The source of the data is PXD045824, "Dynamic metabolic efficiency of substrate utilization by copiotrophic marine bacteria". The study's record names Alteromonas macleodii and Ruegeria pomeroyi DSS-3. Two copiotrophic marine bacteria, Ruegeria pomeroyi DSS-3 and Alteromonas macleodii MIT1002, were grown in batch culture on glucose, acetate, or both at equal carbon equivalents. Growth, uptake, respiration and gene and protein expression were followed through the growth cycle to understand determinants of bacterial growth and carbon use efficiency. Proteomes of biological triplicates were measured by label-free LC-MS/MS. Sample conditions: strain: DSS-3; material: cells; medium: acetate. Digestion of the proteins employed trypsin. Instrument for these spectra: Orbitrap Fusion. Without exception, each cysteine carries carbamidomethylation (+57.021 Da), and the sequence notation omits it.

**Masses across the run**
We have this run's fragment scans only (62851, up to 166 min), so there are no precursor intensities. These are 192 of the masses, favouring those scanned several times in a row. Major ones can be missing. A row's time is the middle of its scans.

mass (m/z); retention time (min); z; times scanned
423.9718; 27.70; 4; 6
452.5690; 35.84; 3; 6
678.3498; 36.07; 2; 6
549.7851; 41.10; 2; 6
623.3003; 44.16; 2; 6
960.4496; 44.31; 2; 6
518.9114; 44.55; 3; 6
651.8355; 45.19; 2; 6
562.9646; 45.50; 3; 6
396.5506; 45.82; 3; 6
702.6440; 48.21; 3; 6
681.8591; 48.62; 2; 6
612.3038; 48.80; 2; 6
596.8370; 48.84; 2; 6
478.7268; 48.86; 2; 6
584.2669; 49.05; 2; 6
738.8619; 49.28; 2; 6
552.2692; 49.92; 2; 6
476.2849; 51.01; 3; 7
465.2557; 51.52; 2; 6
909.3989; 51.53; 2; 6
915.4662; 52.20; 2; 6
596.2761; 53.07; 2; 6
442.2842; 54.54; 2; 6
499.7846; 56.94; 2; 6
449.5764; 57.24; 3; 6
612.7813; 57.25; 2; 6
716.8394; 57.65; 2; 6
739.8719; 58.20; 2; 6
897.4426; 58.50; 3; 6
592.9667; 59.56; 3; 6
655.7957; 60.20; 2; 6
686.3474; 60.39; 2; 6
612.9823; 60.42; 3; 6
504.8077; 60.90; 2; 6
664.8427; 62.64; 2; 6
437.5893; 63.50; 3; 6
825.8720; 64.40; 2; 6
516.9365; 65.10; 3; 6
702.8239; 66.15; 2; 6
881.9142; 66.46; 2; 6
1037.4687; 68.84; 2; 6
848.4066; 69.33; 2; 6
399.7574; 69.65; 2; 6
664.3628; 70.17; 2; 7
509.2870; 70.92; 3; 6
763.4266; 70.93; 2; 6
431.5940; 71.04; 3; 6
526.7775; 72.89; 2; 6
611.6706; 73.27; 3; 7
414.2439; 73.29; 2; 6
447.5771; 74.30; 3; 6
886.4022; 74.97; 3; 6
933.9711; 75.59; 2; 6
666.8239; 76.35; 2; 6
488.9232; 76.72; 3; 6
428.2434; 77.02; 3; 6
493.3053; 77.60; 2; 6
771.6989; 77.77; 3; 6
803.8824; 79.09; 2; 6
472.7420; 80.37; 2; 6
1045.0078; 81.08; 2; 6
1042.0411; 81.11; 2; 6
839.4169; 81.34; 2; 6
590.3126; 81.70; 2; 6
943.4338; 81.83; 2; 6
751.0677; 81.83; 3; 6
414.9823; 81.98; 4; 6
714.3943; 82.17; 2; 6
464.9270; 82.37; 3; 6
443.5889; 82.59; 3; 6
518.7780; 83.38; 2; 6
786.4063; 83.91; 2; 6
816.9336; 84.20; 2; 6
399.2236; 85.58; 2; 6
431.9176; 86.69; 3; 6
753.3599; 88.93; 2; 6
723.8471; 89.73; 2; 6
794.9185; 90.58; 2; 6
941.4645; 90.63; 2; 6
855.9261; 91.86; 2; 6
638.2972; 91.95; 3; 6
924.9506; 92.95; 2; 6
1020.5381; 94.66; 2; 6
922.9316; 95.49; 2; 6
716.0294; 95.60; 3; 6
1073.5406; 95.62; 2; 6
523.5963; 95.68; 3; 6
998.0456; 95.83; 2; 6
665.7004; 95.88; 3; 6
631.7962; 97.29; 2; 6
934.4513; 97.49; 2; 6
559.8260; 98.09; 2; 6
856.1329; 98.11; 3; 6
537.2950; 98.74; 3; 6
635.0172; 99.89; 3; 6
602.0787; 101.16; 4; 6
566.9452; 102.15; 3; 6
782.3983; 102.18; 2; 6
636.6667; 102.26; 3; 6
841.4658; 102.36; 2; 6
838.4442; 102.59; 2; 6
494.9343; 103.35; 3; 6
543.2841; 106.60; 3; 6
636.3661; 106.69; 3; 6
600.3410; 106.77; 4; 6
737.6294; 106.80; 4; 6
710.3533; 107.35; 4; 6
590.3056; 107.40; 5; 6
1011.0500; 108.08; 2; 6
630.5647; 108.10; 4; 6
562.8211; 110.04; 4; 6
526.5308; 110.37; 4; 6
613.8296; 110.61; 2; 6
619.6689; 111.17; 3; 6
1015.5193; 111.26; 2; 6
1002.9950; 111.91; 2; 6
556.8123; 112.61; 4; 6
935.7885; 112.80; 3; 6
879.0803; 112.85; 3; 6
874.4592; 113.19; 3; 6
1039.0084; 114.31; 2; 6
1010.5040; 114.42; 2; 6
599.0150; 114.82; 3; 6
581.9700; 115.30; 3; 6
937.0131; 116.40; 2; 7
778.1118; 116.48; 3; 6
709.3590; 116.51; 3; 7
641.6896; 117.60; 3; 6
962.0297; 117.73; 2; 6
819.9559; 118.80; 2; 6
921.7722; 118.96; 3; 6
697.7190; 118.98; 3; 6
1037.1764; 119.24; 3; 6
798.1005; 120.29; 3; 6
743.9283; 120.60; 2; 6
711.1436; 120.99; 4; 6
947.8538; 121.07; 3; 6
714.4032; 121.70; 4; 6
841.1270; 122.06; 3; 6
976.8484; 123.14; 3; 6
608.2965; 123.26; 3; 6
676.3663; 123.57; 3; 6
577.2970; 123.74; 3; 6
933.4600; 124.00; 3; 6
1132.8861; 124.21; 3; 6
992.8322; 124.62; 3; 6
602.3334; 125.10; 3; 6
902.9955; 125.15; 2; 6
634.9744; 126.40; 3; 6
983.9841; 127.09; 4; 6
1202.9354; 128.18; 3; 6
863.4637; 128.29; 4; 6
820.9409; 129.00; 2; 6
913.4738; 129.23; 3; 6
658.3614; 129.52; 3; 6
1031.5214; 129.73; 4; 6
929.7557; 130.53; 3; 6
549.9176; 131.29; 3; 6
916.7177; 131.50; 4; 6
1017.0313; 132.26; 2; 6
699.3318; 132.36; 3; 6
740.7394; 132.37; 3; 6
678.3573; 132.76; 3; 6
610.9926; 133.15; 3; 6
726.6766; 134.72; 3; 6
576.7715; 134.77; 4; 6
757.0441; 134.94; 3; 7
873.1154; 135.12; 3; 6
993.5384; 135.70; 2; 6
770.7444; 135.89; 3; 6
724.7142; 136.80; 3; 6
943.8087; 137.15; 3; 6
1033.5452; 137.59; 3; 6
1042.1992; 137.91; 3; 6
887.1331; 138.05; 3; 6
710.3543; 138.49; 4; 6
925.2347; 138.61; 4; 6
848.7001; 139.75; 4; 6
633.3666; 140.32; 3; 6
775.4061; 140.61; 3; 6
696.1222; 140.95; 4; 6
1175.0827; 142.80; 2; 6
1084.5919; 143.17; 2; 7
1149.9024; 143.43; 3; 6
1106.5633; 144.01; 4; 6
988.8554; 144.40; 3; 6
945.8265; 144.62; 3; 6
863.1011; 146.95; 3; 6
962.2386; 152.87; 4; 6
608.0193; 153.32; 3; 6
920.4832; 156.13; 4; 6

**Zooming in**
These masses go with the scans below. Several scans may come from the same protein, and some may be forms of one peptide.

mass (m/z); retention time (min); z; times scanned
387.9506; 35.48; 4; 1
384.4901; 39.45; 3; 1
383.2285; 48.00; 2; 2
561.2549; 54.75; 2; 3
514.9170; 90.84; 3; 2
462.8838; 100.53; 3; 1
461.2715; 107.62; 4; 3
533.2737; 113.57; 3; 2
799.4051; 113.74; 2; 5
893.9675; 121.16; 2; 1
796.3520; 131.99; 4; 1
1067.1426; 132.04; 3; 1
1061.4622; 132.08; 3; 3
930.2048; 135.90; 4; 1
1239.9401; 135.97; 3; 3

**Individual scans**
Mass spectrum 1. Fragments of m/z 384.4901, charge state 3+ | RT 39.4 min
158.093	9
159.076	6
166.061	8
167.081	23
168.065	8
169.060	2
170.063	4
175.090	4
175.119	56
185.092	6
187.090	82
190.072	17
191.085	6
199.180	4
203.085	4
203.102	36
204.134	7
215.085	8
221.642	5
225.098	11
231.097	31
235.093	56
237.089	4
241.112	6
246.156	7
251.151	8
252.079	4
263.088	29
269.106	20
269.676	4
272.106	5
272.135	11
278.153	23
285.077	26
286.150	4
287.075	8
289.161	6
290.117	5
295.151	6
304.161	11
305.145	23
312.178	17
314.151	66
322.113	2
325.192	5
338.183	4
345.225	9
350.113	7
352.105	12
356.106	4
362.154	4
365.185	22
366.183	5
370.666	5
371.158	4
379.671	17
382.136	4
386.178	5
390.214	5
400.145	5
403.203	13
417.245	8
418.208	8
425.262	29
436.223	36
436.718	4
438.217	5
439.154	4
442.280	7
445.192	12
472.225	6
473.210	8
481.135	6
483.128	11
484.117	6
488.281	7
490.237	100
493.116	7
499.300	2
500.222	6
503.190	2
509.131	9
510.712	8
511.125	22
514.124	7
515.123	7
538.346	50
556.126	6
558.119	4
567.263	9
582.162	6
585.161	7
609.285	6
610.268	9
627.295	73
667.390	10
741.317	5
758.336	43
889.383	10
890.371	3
Fragment ions: y1 (175.119), y2 (289.161), y3 (403.203), y4 (490.237), y5 (627.295), y5^2 (314.151), y6 (758.336), y6^2 (379.671), y7 (889.383), y7^2 (445.192), y8^2 (510.712), b2 (263.088), y1-NH3 (158.093), y2-NH3 (272.135), y3-NH3 (386.178), y4-H2O (472.225), y4-NH3 (473.210), y5-H2O (609.285), y5-NH3 (610.268), y5-H2O^2 (305.145), y6-H2O^2 (370.666), y6-NH3^2 (371.158), a2 (235.093), int HS (225.098), int MH-CO (241.112), int MH (269.106), int MMH (400.145)
Putative peptide: MMMMHSNNR [almost certain, 99%]

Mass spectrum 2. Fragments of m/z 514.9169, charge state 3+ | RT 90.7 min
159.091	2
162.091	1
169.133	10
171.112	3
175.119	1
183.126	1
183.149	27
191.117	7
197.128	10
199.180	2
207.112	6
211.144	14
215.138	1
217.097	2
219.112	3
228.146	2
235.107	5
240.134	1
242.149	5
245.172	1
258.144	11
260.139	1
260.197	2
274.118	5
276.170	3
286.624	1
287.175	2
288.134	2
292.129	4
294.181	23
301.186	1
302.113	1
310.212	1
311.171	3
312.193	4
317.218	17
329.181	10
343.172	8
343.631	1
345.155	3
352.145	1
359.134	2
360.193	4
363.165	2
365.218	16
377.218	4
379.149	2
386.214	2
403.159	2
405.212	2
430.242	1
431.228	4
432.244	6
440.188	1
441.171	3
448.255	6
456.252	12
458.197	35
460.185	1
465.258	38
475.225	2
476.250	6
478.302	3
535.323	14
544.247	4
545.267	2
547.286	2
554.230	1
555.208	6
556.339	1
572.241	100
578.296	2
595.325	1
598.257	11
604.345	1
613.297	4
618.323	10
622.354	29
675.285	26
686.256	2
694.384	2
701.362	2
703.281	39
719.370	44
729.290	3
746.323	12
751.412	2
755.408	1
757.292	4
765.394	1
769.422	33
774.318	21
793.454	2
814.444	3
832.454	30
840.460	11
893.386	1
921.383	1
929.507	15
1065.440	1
Fragment ions: y2 (294.181), y3 (365.218), y4 (478.302), y5 (535.323), y6 (622.354), y7 (769.422), y8 (840.460), b2 (228.146), b3 (343.172), b4 (458.197), b5 (572.241), b5^2 (286.624), b6 (703.281), b6^2 (352.145), b7 (774.318), b8 (921.383), b10 (1065.440), y2-H2O (276.170), y6-H2O (604.345), y7-H2O (751.412), b4-H2O (440.188), b4-NH3 (441.171), b5-H2O (554.230), b6-NH3 (686.256), b6-NH3^2 (343.631), b7-NH3 (757.292), b7-NH3^2 (379.149), a5 (544.247), a6 (675.285), a7 (746.323), a8 (893.386), int GL (171.112), int AF-CO (191.117), int FS-CO (207.112), int FS-H2O (217.097), int AF (219.112), int FS (235.107), int SGL-H2O (240.134), int GLA (242.149), int SGL (258.144), int FSG-H2O (274.118), int FSG (292.129), int SGLA (329.181), int AFSG (363.165), int FSGL (405.212)
Putative peptide: RADDNMAFSGLAFK [almost certain, 99%]

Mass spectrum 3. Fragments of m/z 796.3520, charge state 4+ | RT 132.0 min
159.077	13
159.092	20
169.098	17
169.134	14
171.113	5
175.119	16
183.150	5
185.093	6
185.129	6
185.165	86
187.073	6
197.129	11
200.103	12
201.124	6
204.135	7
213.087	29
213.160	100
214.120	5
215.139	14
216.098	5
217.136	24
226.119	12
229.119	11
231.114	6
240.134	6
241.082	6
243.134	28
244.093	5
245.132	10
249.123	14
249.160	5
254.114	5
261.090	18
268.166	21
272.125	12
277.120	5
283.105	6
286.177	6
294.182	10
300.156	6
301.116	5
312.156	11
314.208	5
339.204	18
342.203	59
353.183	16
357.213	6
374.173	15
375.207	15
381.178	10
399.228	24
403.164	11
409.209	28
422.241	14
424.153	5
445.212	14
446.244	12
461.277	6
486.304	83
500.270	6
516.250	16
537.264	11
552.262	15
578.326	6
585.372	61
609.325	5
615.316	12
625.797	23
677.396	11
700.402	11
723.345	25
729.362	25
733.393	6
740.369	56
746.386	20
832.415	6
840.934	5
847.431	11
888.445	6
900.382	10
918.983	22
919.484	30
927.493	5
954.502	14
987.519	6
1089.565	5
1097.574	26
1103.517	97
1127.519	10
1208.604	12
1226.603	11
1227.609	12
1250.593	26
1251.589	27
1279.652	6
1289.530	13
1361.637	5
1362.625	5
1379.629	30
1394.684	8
Fragment ions: y1 (175.119), y4 (486.304), y5 (585.372), y6 (700.402), y7^2 (399.228), y10 (1097.574), y11 (1226.603), b2 (245.132), b3 (374.173), b4 (445.212), b5 (516.250), b6 (615.316), b12 (1289.530), y11-H2O (1208.604), a2 (217.136), int EAA-H2O (254.114), int EAA (272.125), int EGN-H2O (283.105), int AVE (300.156), int EGN (301.116), int PDV (312.156), int PDVP (409.209), int MEY (424.153), y11+i (1227.609)
Putative peptide: MIEAAVEEDDDAMMEYLEGNEPDVPTLR [highly likely, 90%]

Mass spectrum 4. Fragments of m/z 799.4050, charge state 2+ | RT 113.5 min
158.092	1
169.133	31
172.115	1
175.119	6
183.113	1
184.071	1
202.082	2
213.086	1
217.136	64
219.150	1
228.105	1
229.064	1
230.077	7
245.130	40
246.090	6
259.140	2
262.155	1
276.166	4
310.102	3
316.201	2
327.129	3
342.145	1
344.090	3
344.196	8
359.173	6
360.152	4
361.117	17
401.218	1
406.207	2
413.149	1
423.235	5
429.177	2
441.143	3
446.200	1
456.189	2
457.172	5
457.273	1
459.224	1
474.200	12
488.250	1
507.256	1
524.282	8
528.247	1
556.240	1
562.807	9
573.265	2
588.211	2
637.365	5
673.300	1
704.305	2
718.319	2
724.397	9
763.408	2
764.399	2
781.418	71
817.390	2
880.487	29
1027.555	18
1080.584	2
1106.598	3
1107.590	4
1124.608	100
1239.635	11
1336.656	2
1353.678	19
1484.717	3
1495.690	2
Fragment ions: y1 (175.119), y2 (276.166), y3 (423.235), y4 (524.282), y5 (637.365), y6 (724.397), y7 (781.418), y8 (880.487), y9 (1027.555), y10 (1124.608), y10^2 (562.807), y11 (1239.635), y12 (1353.678), y13 (1484.717), b2 (245.130), b3 (359.173), b4 (474.200), b6 (718.319), b7 (817.390), y1-NH3 (158.092), y2-NH3 (259.140), y3-NH3 (406.207), y4-NH3 (507.256), y7-H2O (763.408), y7-NH3 (764.399), y10-H2O (1106.598), y10-NH3 (1107.590), y12-NH3 (1336.656), b3-NH3 (342.145), b4-H2O (456.189), b4-NH3 (457.172), a2 (217.136), int ND-CO (202.082), int DP (213.086), int ND (230.077), int MN (246.090), int NDP (327.129), int PFV (344.196), int DPF (360.152), int MND (361.117), int PFVG (401.218), int DPFV (459.224), int PFVGS (488.250)
Putative peptide: IMNDPFVGSLTFTR [almost certain, 99%]

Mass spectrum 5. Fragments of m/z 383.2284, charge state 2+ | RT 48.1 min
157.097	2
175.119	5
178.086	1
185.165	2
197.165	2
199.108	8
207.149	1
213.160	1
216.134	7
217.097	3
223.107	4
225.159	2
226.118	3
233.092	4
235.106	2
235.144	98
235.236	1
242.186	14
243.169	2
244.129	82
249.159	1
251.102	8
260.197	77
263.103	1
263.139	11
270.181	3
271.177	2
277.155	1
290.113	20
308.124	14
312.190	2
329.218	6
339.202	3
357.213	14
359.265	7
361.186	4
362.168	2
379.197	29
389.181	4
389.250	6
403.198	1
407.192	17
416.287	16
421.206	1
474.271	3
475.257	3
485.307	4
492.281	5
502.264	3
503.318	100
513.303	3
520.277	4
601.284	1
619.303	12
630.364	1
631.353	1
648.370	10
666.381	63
Fragment ions: y2 (260.197), y3 (359.265), y4 (416.287), y5 (503.318), y6 (666.381), b2 (263.139), b4 (407.192), y2-H2O (242.186), y2-NH3 (243.169), y5-H2O (485.307), y6-H2O (648.370), b4-H2O (389.181), a2 (235.144), a4 (379.197), int GV (157.097), int VL-CO (185.165), int VL (213.160), int YS-CO (223.107), int SGV-H2O (226.118), int YS-H2O (233.092), int SGV (244.129), int YS (251.102), int GVL (270.181), int YSG-H2O (290.113), int YSG (308.124), int SGVL (357.213)
Putative peptide: VYSGVLK [almost certain, 99%]

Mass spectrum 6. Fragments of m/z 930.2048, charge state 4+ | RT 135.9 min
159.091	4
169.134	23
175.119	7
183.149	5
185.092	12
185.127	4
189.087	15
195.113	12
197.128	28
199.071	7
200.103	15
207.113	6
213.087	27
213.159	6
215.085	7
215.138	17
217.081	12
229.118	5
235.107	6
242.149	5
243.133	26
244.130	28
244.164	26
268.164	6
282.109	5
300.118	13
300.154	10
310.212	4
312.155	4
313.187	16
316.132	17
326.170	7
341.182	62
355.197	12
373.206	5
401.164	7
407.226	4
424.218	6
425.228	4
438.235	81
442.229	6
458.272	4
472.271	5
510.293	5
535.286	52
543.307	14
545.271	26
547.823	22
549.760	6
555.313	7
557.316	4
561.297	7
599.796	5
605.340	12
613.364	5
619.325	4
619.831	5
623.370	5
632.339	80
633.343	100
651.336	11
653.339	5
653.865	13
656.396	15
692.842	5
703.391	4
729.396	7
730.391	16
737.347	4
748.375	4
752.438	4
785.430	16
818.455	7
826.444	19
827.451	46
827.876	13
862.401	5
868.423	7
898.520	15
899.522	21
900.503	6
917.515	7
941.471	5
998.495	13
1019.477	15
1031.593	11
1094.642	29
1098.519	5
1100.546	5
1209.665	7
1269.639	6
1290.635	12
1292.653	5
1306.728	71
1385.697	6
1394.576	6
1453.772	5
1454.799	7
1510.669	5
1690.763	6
Fragment ions: y2 (244.164), y3 (373.206), y4 (472.271), y5 (543.307), y6 (656.396), y7 (785.430), y8 (898.520), y10 (1094.642), y10^2 (547.823), y11 (1209.665), y11^2 (605.340), y12 (1306.728), y12^2 (653.865), y13 (1453.772), y30^3 (1100.546), b2 (217.081), b13 (1394.576), y3-H2O (355.197), b2-H2O (199.071), b3-H2O (300.118), b4-H2O (401.164), a2 (189.087), int AVE (300.154), int PVI (310.212), int DPV (312.155), int VEP (326.170), int KDP (341.182), int PVIEIA (623.370), int PDPVIE (651.336)
Putative peptide: DTTTGDTLCDAKDPVVLETMTFPDPVIEIAVEPK [highly likely, 90%]

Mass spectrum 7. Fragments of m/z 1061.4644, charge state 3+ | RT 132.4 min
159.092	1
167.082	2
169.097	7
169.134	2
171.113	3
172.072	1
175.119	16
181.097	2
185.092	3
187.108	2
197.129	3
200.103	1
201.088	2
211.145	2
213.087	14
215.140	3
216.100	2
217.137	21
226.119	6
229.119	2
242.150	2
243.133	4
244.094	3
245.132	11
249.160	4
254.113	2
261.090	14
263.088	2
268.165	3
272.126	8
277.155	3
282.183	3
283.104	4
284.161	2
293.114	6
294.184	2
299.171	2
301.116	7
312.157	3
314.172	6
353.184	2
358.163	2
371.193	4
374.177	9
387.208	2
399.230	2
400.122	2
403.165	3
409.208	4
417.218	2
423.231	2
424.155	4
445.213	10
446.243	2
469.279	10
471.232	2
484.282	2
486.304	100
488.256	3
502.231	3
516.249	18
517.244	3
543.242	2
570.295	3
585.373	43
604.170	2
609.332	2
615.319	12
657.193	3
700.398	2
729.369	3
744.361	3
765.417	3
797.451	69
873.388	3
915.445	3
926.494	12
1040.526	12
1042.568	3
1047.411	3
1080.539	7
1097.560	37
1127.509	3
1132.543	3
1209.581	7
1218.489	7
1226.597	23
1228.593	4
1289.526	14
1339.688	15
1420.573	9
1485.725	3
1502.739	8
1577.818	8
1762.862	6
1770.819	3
Same neutral mass as scan 3, in a different charge state and at about the same time. The peaks in common include scan 3's b12, y1, y4, y5, y6, y7^2, y10 and y11.
Fragment ions: y1 (175.119), y4 (486.304), y5 (585.373), y6 (700.398), y7 (797.451), y7^2 (399.230), y8 (926.494), y9 (1040.526), y10 (1097.560), y11 (1226.597), y12 (1339.688), y13 (1502.739), y15 (1762.862), b2 (245.132), b3 (374.177), b4 (445.213), b5 (516.249), b6 (615.319), b7 (744.361), b8 (873.388), b11 (1218.489), b12 (1289.526), b13 (1420.573), y4-NH3 (469.279), y10-NH3 (1080.539), y11-NH3 (1209.581), y13-NH3 (1485.725), a2 (217.137), a4 (417.218), a5 (488.256), int VP-CO (169.134), int AV (171.113), int GN (172.072), int PD-CO (185.092), int VP (197.129), int EA (201.088), int PD (213.087), int TL (215.140), int NE-CO (216.100), int VE (229.119), int AAV (242.150), int IE (243.133), int NE (244.094), int YL-CO (249.160), int EAA-H2O (254.113), int ME (261.090), int MM (263.088), int EAA (272.126), int YL (277.155), int EGN-H2O (283.104), int EY (293.114), int EGN (301.116), int PDV (312.157), int IEA (314.172), int VEE (358.163), int EAAV (371.193), int PDVP (409.208), int MEY (424.155)
Putative peptide: MIEAAVEEDDDAMMEYLEGNEPDVPTLR [almost certain, 99%]

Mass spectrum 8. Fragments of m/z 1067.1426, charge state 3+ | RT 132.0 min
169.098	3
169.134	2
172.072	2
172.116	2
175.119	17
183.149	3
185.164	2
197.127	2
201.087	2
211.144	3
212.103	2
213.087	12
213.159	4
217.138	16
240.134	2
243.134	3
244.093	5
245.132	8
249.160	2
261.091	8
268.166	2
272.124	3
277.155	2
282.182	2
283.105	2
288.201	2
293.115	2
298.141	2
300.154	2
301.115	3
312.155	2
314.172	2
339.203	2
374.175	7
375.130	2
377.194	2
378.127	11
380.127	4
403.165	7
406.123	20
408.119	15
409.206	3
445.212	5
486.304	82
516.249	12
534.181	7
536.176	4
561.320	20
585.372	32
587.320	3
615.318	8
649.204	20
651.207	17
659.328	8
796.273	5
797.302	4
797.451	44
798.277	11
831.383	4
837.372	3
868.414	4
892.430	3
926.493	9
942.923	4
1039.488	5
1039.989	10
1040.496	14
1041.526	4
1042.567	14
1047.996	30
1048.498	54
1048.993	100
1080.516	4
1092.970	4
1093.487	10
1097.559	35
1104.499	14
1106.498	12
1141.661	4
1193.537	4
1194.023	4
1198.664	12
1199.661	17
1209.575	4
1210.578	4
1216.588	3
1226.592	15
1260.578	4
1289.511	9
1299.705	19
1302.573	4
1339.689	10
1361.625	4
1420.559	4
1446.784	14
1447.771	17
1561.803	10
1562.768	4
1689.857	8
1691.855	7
Fragment ions: y1 (175.119), y2 (288.201), y4 (486.304), y5 (585.372), y7 (797.451), y8 (926.493), y10 (1097.559), y11 (1226.592), y12 (1339.689), b2 (245.132), b3 (374.175), b4 (445.212), b5 (516.249), b6 (615.318), b12 (1289.511), b13 (1420.559), y11-NH3 (1209.575), a2 (217.138), a6 (587.320), int EAA (272.124), int EGN-H2O (283.105), int AVE (300.154), int EGN (301.115), int PDV (312.155), int IEA (314.172), int PDVP (409.206), y11-NH3+i (1210.578)
Putative peptide: MIEAAVEEDDDAMM(ox)EYLEGNEPDVPTLR via the M+1 peak [highly likely, 85%]; alternatively MIEAAVEEDDDAM(ox)MEYLEGNEPDVPTLR via the M+1 peak [less likely, 5%]
The peaks do not settle the modification site.

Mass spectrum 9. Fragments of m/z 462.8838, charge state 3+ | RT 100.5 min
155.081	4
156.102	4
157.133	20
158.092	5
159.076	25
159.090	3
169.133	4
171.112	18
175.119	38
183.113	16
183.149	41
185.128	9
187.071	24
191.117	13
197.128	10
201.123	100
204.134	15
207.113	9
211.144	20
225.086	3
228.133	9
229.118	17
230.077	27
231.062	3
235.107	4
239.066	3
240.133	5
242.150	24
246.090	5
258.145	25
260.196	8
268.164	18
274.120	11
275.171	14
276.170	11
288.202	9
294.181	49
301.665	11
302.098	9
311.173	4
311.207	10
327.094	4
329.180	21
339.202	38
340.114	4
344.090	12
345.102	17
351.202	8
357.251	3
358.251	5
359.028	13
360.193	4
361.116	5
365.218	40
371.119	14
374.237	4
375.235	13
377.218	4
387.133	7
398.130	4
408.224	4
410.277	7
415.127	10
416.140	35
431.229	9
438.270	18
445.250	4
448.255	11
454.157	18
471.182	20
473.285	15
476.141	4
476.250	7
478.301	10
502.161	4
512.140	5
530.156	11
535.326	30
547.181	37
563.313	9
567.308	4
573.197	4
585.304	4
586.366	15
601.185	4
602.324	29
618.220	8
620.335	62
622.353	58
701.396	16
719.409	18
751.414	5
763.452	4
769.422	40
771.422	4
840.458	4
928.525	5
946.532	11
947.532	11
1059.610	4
Compared with scan 2, this peptide measures about 156.10 Da lighter. Recurring here: that scan's y2, y3, y4, y5, y6, y7 and y8. Shifted by that mass: that scan's b3 to 187.071 (b2 here), b4 to 302.098 (b3 here), b5 to 416.140 (b4 here), b6 to 547.181 (b5 here), b7 to 618.220 (b6 here).
Fragment ions: y2 (294.181), y3 (365.218), y3^2 (183.113), y4 (478.301), y5 (535.326), y5^2 (268.164), y6 (622.353), y7 (769.422), y8 (840.458), b2 (187.071), b3 (302.098), b4 (416.140), b5 (547.181), b6 (618.220), y2-H2O (276.170), y7-H2O (751.414), b4-H2O (398.130), b5-NH3 (530.156), b6-NH3 (601.185), a2 (159.076), int SGL-H2O (240.133), int GLA (242.150), int SGL (258.145), int SGLA (329.180), int DDN (345.102), int DNM (361.116), int DDNM (476.141)
Putative peptide: ADDNMAFSGLAFK [almost certain, 99%]

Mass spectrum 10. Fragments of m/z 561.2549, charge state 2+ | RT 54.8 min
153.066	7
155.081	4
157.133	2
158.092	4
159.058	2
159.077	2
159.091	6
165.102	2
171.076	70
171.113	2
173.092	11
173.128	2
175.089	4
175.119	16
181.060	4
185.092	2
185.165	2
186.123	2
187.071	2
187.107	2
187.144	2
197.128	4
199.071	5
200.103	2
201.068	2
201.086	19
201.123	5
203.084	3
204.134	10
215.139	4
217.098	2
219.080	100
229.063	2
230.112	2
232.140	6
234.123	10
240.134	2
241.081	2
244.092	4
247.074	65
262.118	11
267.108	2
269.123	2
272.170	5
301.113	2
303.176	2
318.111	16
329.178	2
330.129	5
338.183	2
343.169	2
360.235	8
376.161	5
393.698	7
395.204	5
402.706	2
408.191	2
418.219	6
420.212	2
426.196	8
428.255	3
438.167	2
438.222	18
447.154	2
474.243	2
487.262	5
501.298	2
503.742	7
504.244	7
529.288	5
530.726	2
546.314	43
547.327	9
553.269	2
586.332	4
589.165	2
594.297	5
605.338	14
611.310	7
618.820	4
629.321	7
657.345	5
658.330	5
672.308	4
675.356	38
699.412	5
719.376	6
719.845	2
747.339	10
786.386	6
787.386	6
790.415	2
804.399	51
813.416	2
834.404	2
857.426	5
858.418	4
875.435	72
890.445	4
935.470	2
Fragment ions: y2 (204.134), y3 (360.235), y4 (546.314), y5 (675.356), y5^2 (338.183), y6 (804.399), y6^2 (402.706), y7 (875.435), y7^2 (438.222), y8^2 (503.742), b2 (247.074), b3 (318.111), b4 (447.154), y2-H2O (186.123), y2-NH3 (187.107), y4-NH3 (529.288), y5-H2O (657.345), y5-NH3 (658.330), y5-H2O^2 (329.178), y6-H2O (786.386), y6-H2O^2 (393.698), y7-H2O (857.426), y7-NH3 (858.418), b2-H2O (229.063), a2 (219.080), int AE-CO (173.092), int MA-CO (175.089), int AE (201.086), int MA (203.084), int AEE (330.129), W immonium (159.091), y8^2+i (504.244)
Putative peptide: DMAEEWRGK [almost certain, 99%]

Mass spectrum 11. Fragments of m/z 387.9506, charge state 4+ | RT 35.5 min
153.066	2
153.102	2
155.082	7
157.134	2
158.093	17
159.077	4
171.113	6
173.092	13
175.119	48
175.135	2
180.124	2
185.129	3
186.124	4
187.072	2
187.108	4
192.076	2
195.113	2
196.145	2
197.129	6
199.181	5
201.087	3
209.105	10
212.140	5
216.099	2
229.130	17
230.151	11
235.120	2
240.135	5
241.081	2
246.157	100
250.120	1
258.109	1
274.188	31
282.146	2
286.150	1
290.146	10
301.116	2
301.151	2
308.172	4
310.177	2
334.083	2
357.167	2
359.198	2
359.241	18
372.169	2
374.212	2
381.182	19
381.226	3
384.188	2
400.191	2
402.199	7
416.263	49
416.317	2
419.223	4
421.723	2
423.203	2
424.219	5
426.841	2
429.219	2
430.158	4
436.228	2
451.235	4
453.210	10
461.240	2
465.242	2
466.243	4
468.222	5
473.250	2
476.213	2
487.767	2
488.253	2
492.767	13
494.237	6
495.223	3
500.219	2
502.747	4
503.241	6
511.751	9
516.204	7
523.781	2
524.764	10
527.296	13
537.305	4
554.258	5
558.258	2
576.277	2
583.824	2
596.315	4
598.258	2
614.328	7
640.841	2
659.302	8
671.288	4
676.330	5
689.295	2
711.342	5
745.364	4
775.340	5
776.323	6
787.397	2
Fragment ions: y1 (175.119), y2 (246.157), y3 (359.241), y3^2 (180.124), y4 (416.263), b2 (230.151), b4 (402.199), b6 (659.302), b7 (787.397), b9^2 (503.241), y1-NH3 (158.093), y2-NH3 (229.130), y5-NH3 (527.296), y6-NH3 (614.328), y7-NH3 (745.364), b2-H2O (212.140), b4-H2O (384.188), b9-H2O^2 (494.237), b10-H2O^2 (558.258), int LA-CO (157.134), int GL (171.113), int LA (185.129), int KG (186.124), int SQ (216.099), int QE (258.109), int GDQ (301.116), int KGD (301.151), int GDQE (430.158)
Putative peptide: TKGDQEKMSQGLAR [almost certain, 99%]

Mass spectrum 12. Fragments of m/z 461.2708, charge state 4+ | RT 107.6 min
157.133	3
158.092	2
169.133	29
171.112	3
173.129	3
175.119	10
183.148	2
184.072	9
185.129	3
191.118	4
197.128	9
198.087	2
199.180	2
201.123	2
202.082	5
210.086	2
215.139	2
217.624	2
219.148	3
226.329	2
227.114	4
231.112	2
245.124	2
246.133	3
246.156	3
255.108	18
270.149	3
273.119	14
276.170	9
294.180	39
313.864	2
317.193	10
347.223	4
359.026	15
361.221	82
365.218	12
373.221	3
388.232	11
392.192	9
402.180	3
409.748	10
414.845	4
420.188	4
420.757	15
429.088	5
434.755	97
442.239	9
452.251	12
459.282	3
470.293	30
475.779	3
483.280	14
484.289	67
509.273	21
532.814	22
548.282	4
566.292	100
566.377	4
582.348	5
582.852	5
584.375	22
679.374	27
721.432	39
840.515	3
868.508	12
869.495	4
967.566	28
Fragment ions: y2 (294.180), y3 (365.218), y4 (452.251), y5 (509.273), y6 (566.292), y7 (679.374), b6 (584.375), b7 (721.432), b7^2 (361.221), b8 (868.508), b8^2 (434.755), b9 (967.566), b9^2 (484.289), b10^2 (532.814), b11^2 (582.348), y2-H2O (276.170), y4-H2O^2 (217.624), y5-H2O^2 (246.133), y6-H2O (548.282), b3-NH3 (270.149), b9-NH3^2 (475.779), int LA-CO (157.133), int VP-CO (169.133), int LG (171.112), int GGS-H2O (184.072), int LA (185.129), int VP (197.128), int GGS (202.082), int TL (215.139), int GGSA (273.119), b11^2+i (582.852)
Putative peptide: KGTLALHFVPVLGGSAFK [almost certain, 99%]

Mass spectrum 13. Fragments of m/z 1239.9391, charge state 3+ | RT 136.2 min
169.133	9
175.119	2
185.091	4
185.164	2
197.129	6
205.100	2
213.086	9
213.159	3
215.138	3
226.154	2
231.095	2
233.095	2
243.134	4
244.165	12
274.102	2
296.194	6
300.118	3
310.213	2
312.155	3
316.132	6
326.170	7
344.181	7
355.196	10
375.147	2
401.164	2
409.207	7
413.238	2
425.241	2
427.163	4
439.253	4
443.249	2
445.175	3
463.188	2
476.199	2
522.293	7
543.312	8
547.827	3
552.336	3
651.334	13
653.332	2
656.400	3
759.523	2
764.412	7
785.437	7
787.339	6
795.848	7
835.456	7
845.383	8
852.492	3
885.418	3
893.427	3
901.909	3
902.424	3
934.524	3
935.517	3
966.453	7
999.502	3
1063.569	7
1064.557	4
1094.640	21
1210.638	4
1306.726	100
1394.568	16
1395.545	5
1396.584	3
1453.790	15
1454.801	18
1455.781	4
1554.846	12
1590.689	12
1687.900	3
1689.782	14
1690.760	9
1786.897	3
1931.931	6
Same neutral mass as scan 6, in a different charge state and at about the same time. Recurring here: scan 6's y2, y5, y6, y7, y10, y10^2, y12 and y13.
Fragment ions: y2 (244.165), y5 (543.312), y6 (656.400), y7 (785.437), y10 (1094.640), y10^2 (547.827), y12 (1306.726), y13 (1453.790), y14 (1554.846), y16 (1786.897), y19^2 (1064.557), b5 (476.199), b13 (1394.568), b15 (1590.689), b15^2 (795.848), b16 (1689.782), b16^2 (845.383), b18^2 (966.453), y2-H2O (226.154), y3-H2O (355.196), b3-H2O (300.118), b4-H2O (401.164), b8-H2O (787.339), b17-NH3^2 (893.427), int PV-CO (169.133), int DP-CO (185.091), int VL-CO (185.164), int PV (197.129), int TM-CO (205.100), int DP (213.086), int VL (213.159), int TL (215.138), int ET (231.095), int TM (233.095), int LE (243.134), int TGD (274.102), int PVV (296.194), int PVI (310.213), int DPV (312.155), int VEP (326.170), int LET (344.181), int PDPV (409.207), int EIAV (413.238), int DPVI (425.241), int PVIE (439.253), int VLET (443.249), int ETMT (463.188), int PDPVI (522.293), int PVIEI (552.336), int PDPVIE (651.334), y13+i (1454.801)
Putative peptide: DTTTGDTLCDAKDPVVLETMTFPDPVIEIAVEPK [highly likely, 90%]

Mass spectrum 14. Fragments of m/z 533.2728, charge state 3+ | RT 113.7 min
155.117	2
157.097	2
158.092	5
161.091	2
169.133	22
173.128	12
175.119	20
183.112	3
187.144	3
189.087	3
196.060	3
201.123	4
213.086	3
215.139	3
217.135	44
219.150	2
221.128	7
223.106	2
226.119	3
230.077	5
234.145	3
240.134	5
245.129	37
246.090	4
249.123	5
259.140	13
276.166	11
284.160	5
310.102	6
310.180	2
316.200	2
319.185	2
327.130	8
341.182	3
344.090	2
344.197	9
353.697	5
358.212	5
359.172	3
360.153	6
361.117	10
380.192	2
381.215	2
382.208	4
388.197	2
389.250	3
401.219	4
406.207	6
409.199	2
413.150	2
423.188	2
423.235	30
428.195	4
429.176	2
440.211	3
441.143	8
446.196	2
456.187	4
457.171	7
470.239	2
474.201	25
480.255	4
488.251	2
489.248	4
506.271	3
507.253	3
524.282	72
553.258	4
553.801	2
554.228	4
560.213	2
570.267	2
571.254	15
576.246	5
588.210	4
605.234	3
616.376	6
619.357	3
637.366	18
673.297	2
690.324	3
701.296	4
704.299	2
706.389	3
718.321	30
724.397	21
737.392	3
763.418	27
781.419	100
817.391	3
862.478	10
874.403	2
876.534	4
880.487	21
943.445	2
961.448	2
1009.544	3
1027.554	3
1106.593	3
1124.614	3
The same neutral mass as scan 4, in a different charge state and at about the same time. Shared peaks include that scan's y3, y4, y5, y6, y7, y8, y9 and y10.
Fragment ions: y1 (175.119), y2 (276.166), y3 (423.235), y4 (524.282), y5 (637.366), y5^2 (319.185), y6 (724.397), y7 (781.419), y8 (880.487), y9 (1027.554), y10 (1124.614), b2 (245.129), b3 (359.172), b4 (474.201), b5 (571.254), b6 (718.321), b7 (817.391), b8 (874.403), b9 (961.448), y1-NH3 (158.092), y2-NH3 (259.140), y3-NH3 (406.207), y4-H2O (506.271), y4-NH3 (507.253), y5-H2O (619.357), y5-H2O^2 (310.180), y6-H2O (706.389), y6-H2O^2 (353.697), y7-H2O^2 (382.208), y8-H2O (862.478), y9-H2O (1009.544), y10-H2O (1106.593), y10-H2O^2 (553.801), b4-H2O (456.187), b4-NH3 (457.171), b5-NH3 (554.228), b6-NH3 (701.296), a2 (217.135), a6 (690.324), int VG (157.097), int SL-CO (173.128), int SL-H2O (183.112), int LT-CO (187.144), int SL (201.123), int DP (213.086), int LT (215.139), int TF-CO (221.128), int ND (230.077), int MN (246.090), int TF (249.123), int NDP (327.130), int PFV (344.197), int DPF (360.153), int MND (361.117), int PFVG (401.219), int PFVGS (488.251)
Putative peptide: IMNDPFVGSLTFTR [almost certain, 99%]

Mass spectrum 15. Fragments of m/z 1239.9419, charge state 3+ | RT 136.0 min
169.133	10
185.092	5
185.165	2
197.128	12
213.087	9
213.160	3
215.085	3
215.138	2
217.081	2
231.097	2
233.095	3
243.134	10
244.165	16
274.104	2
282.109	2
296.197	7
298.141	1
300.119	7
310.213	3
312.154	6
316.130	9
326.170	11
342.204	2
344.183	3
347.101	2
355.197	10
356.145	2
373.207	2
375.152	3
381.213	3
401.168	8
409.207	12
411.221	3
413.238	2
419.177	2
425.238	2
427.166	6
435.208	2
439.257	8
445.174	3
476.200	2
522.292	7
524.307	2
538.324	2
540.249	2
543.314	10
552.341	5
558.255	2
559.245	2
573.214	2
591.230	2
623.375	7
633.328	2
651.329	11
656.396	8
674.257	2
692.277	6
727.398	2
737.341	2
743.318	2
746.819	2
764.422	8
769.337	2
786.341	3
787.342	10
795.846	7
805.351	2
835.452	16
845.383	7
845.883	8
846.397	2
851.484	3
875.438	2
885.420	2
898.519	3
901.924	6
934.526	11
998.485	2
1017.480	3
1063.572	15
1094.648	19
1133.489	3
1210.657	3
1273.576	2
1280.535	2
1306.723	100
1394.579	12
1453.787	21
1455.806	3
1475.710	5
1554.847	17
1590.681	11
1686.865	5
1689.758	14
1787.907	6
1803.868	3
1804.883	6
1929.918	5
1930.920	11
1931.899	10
The same precursor as scan 13 and at about the same time. Recurring here: that scan's b16^2, y2, y5, y6, y10, y12, y13 and y14.
Fragment ions: y2 (244.165), y3 (373.207), y5 (543.314), y6 (656.396), y8 (898.519), y10 (1094.648), y12 (1306.723), y13 (1453.787), y13^2 (727.398), y14 (1554.847), b2 (217.081), b4 (419.177), b5 (476.200), b6 (591.230), b7 (692.277), b8 (805.351), b13 (1394.579), b15 (1590.681), b15^2 (795.846), b16 (1689.758), b16^2 (845.383), b17^2 (901.924), b18 (1931.899), y3-H2O (355.197), b3-H2O (300.119), b4-H2O (401.168), b6-H2O (573.214), b7-H2O (674.257), b8-H2O (787.342), int PV-CO (169.133), int DP-CO (185.092), int VL-CO (185.165), int PV (197.128), int DP (213.087), int VL (213.160), int TM-H2O (215.085), int TL (215.138), int ET (231.097), int TM (233.095), int LE (243.134), int TGD (274.104), int PVV (296.197), int PVI (310.213), int DPV (312.154), int VEP (326.170), int VLE (342.204), int LET (344.183), int CDA (347.101), int TTGD (375.152), int PDPV (409.207), int DPVV (411.221), int EIAV (413.238), int DPVI (425.238), int PVIE (439.257), int PDPVI (522.292), int PVVLE (538.324), int PVIEI (552.341), int PVIEIA (623.375), int PDPVIE (651.329), b16^2+i (845.883)
Putative peptide: DTTTGDTLCDAKDPVVLETMTFPDPVIEIAVEPK [almost certain, 99%]

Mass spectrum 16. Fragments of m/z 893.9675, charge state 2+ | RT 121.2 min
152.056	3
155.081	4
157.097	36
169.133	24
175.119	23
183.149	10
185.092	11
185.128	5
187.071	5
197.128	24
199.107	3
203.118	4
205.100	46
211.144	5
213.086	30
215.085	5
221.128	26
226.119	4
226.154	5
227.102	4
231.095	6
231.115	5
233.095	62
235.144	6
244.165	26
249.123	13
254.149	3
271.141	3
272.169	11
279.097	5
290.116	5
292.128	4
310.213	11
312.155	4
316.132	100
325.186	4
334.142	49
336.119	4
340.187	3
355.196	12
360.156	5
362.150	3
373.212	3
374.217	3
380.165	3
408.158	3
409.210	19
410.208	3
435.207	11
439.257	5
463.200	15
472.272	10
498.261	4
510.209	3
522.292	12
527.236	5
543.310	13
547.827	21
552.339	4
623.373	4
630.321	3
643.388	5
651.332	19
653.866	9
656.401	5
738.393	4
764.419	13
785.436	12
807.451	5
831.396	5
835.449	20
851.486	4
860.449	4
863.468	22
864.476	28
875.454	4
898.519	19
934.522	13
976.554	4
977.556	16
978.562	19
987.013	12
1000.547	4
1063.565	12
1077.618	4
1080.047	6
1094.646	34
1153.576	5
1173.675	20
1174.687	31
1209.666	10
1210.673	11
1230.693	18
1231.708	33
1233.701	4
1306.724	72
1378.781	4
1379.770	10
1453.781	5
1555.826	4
Relative to scan 6, this peptide measures about 1930.87 Da lighter. Recurring here: scan 6's y7, y8, y10, y10^2, y11, y12, y12^2 and y13.
Fragment ions: y2 (244.165), y3 (373.212), y4 (472.272), y5 (543.310), y6 (656.401), y7 (785.436), y8 (898.519), y10 (1094.646), y10^2 (547.827), y11 (1209.666), y12 (1306.724), y12^2 (653.866), y13 (1453.781), b2 (233.095), b3 (334.142), y2-H2O (226.154), y3-H2O (355.196), y10-NH3 (1077.618), b2-H2O (215.085), b3-H2O (316.132), b4-H2O (463.200), a2 (205.100), int PV-CO (169.133), int PD-CO (185.092), int IA (185.128), int PV (197.128), int EP-CO (199.107), int PD (213.086), int TF-CO (221.128), int EP (227.102), int TF (249.123), int PVI (310.213), int DPV (312.155), int FPD (360.156), int MTF-H2O (362.150), int MTF (380.165), int PDPV (409.210), int PVIE (439.257), int PDPVI (522.292), int PVIEI (552.339), int PVIEIA (623.373), int PDPVIE (651.332), y11+i (1210.673)
Putative peptide: TMTFPDPVIEIAVEPK [almost certain, 99%]

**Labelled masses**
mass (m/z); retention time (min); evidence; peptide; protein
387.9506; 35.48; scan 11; TKGDQEKMSQGLAR; fusA
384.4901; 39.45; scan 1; MMMMHSNNR; fusA
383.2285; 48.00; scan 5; VYSGVLK; fusA
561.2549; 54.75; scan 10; DMAEEWRGK; fusA
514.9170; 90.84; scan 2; RADDNMAFSGLAFK; fusA
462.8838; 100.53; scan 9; ADDNMAFSGLAFK; fusA
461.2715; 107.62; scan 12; KGTLALHFVPVLGGSAFK; fusA
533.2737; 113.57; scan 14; IMNDPFVGSLTFTR; fusA
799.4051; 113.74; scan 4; IMNDPFVGSLTFTR; fusA
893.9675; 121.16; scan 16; TMTFPDPVIEIAVEPK; fusA
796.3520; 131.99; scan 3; MIEAAVEEDDDAMMEYLEGNEPDVPTLR; fusA
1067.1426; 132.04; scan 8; MIEAAVEEDDDAMM(ox)EYLEGNEPDVPTLR via the M+1 peak (site uncertain); fusA
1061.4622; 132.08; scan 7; MIEAAVEEDDDAMMEYLEGNEPDVPTLR; fusA
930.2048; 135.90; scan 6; DTTTGDTLCDAKDPVVLETMTFPDPVIEIAVEPK; fusA
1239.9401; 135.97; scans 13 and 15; DTTTGDTLCDAKDPVVLETMTFPDPVIEIAVEPK; fusA

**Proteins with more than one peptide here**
- Scans 1, 2, 3, 4, 5, 6, 7, 8, 9, 10, 11, 12, 13, 14, 15 and 16: 11 peptides of Elongation factor G (fusA, Q5LMR4). These scans cover residues 217-253, 258-275, 316-350, 369-377 and 396-443 of its 705 residues.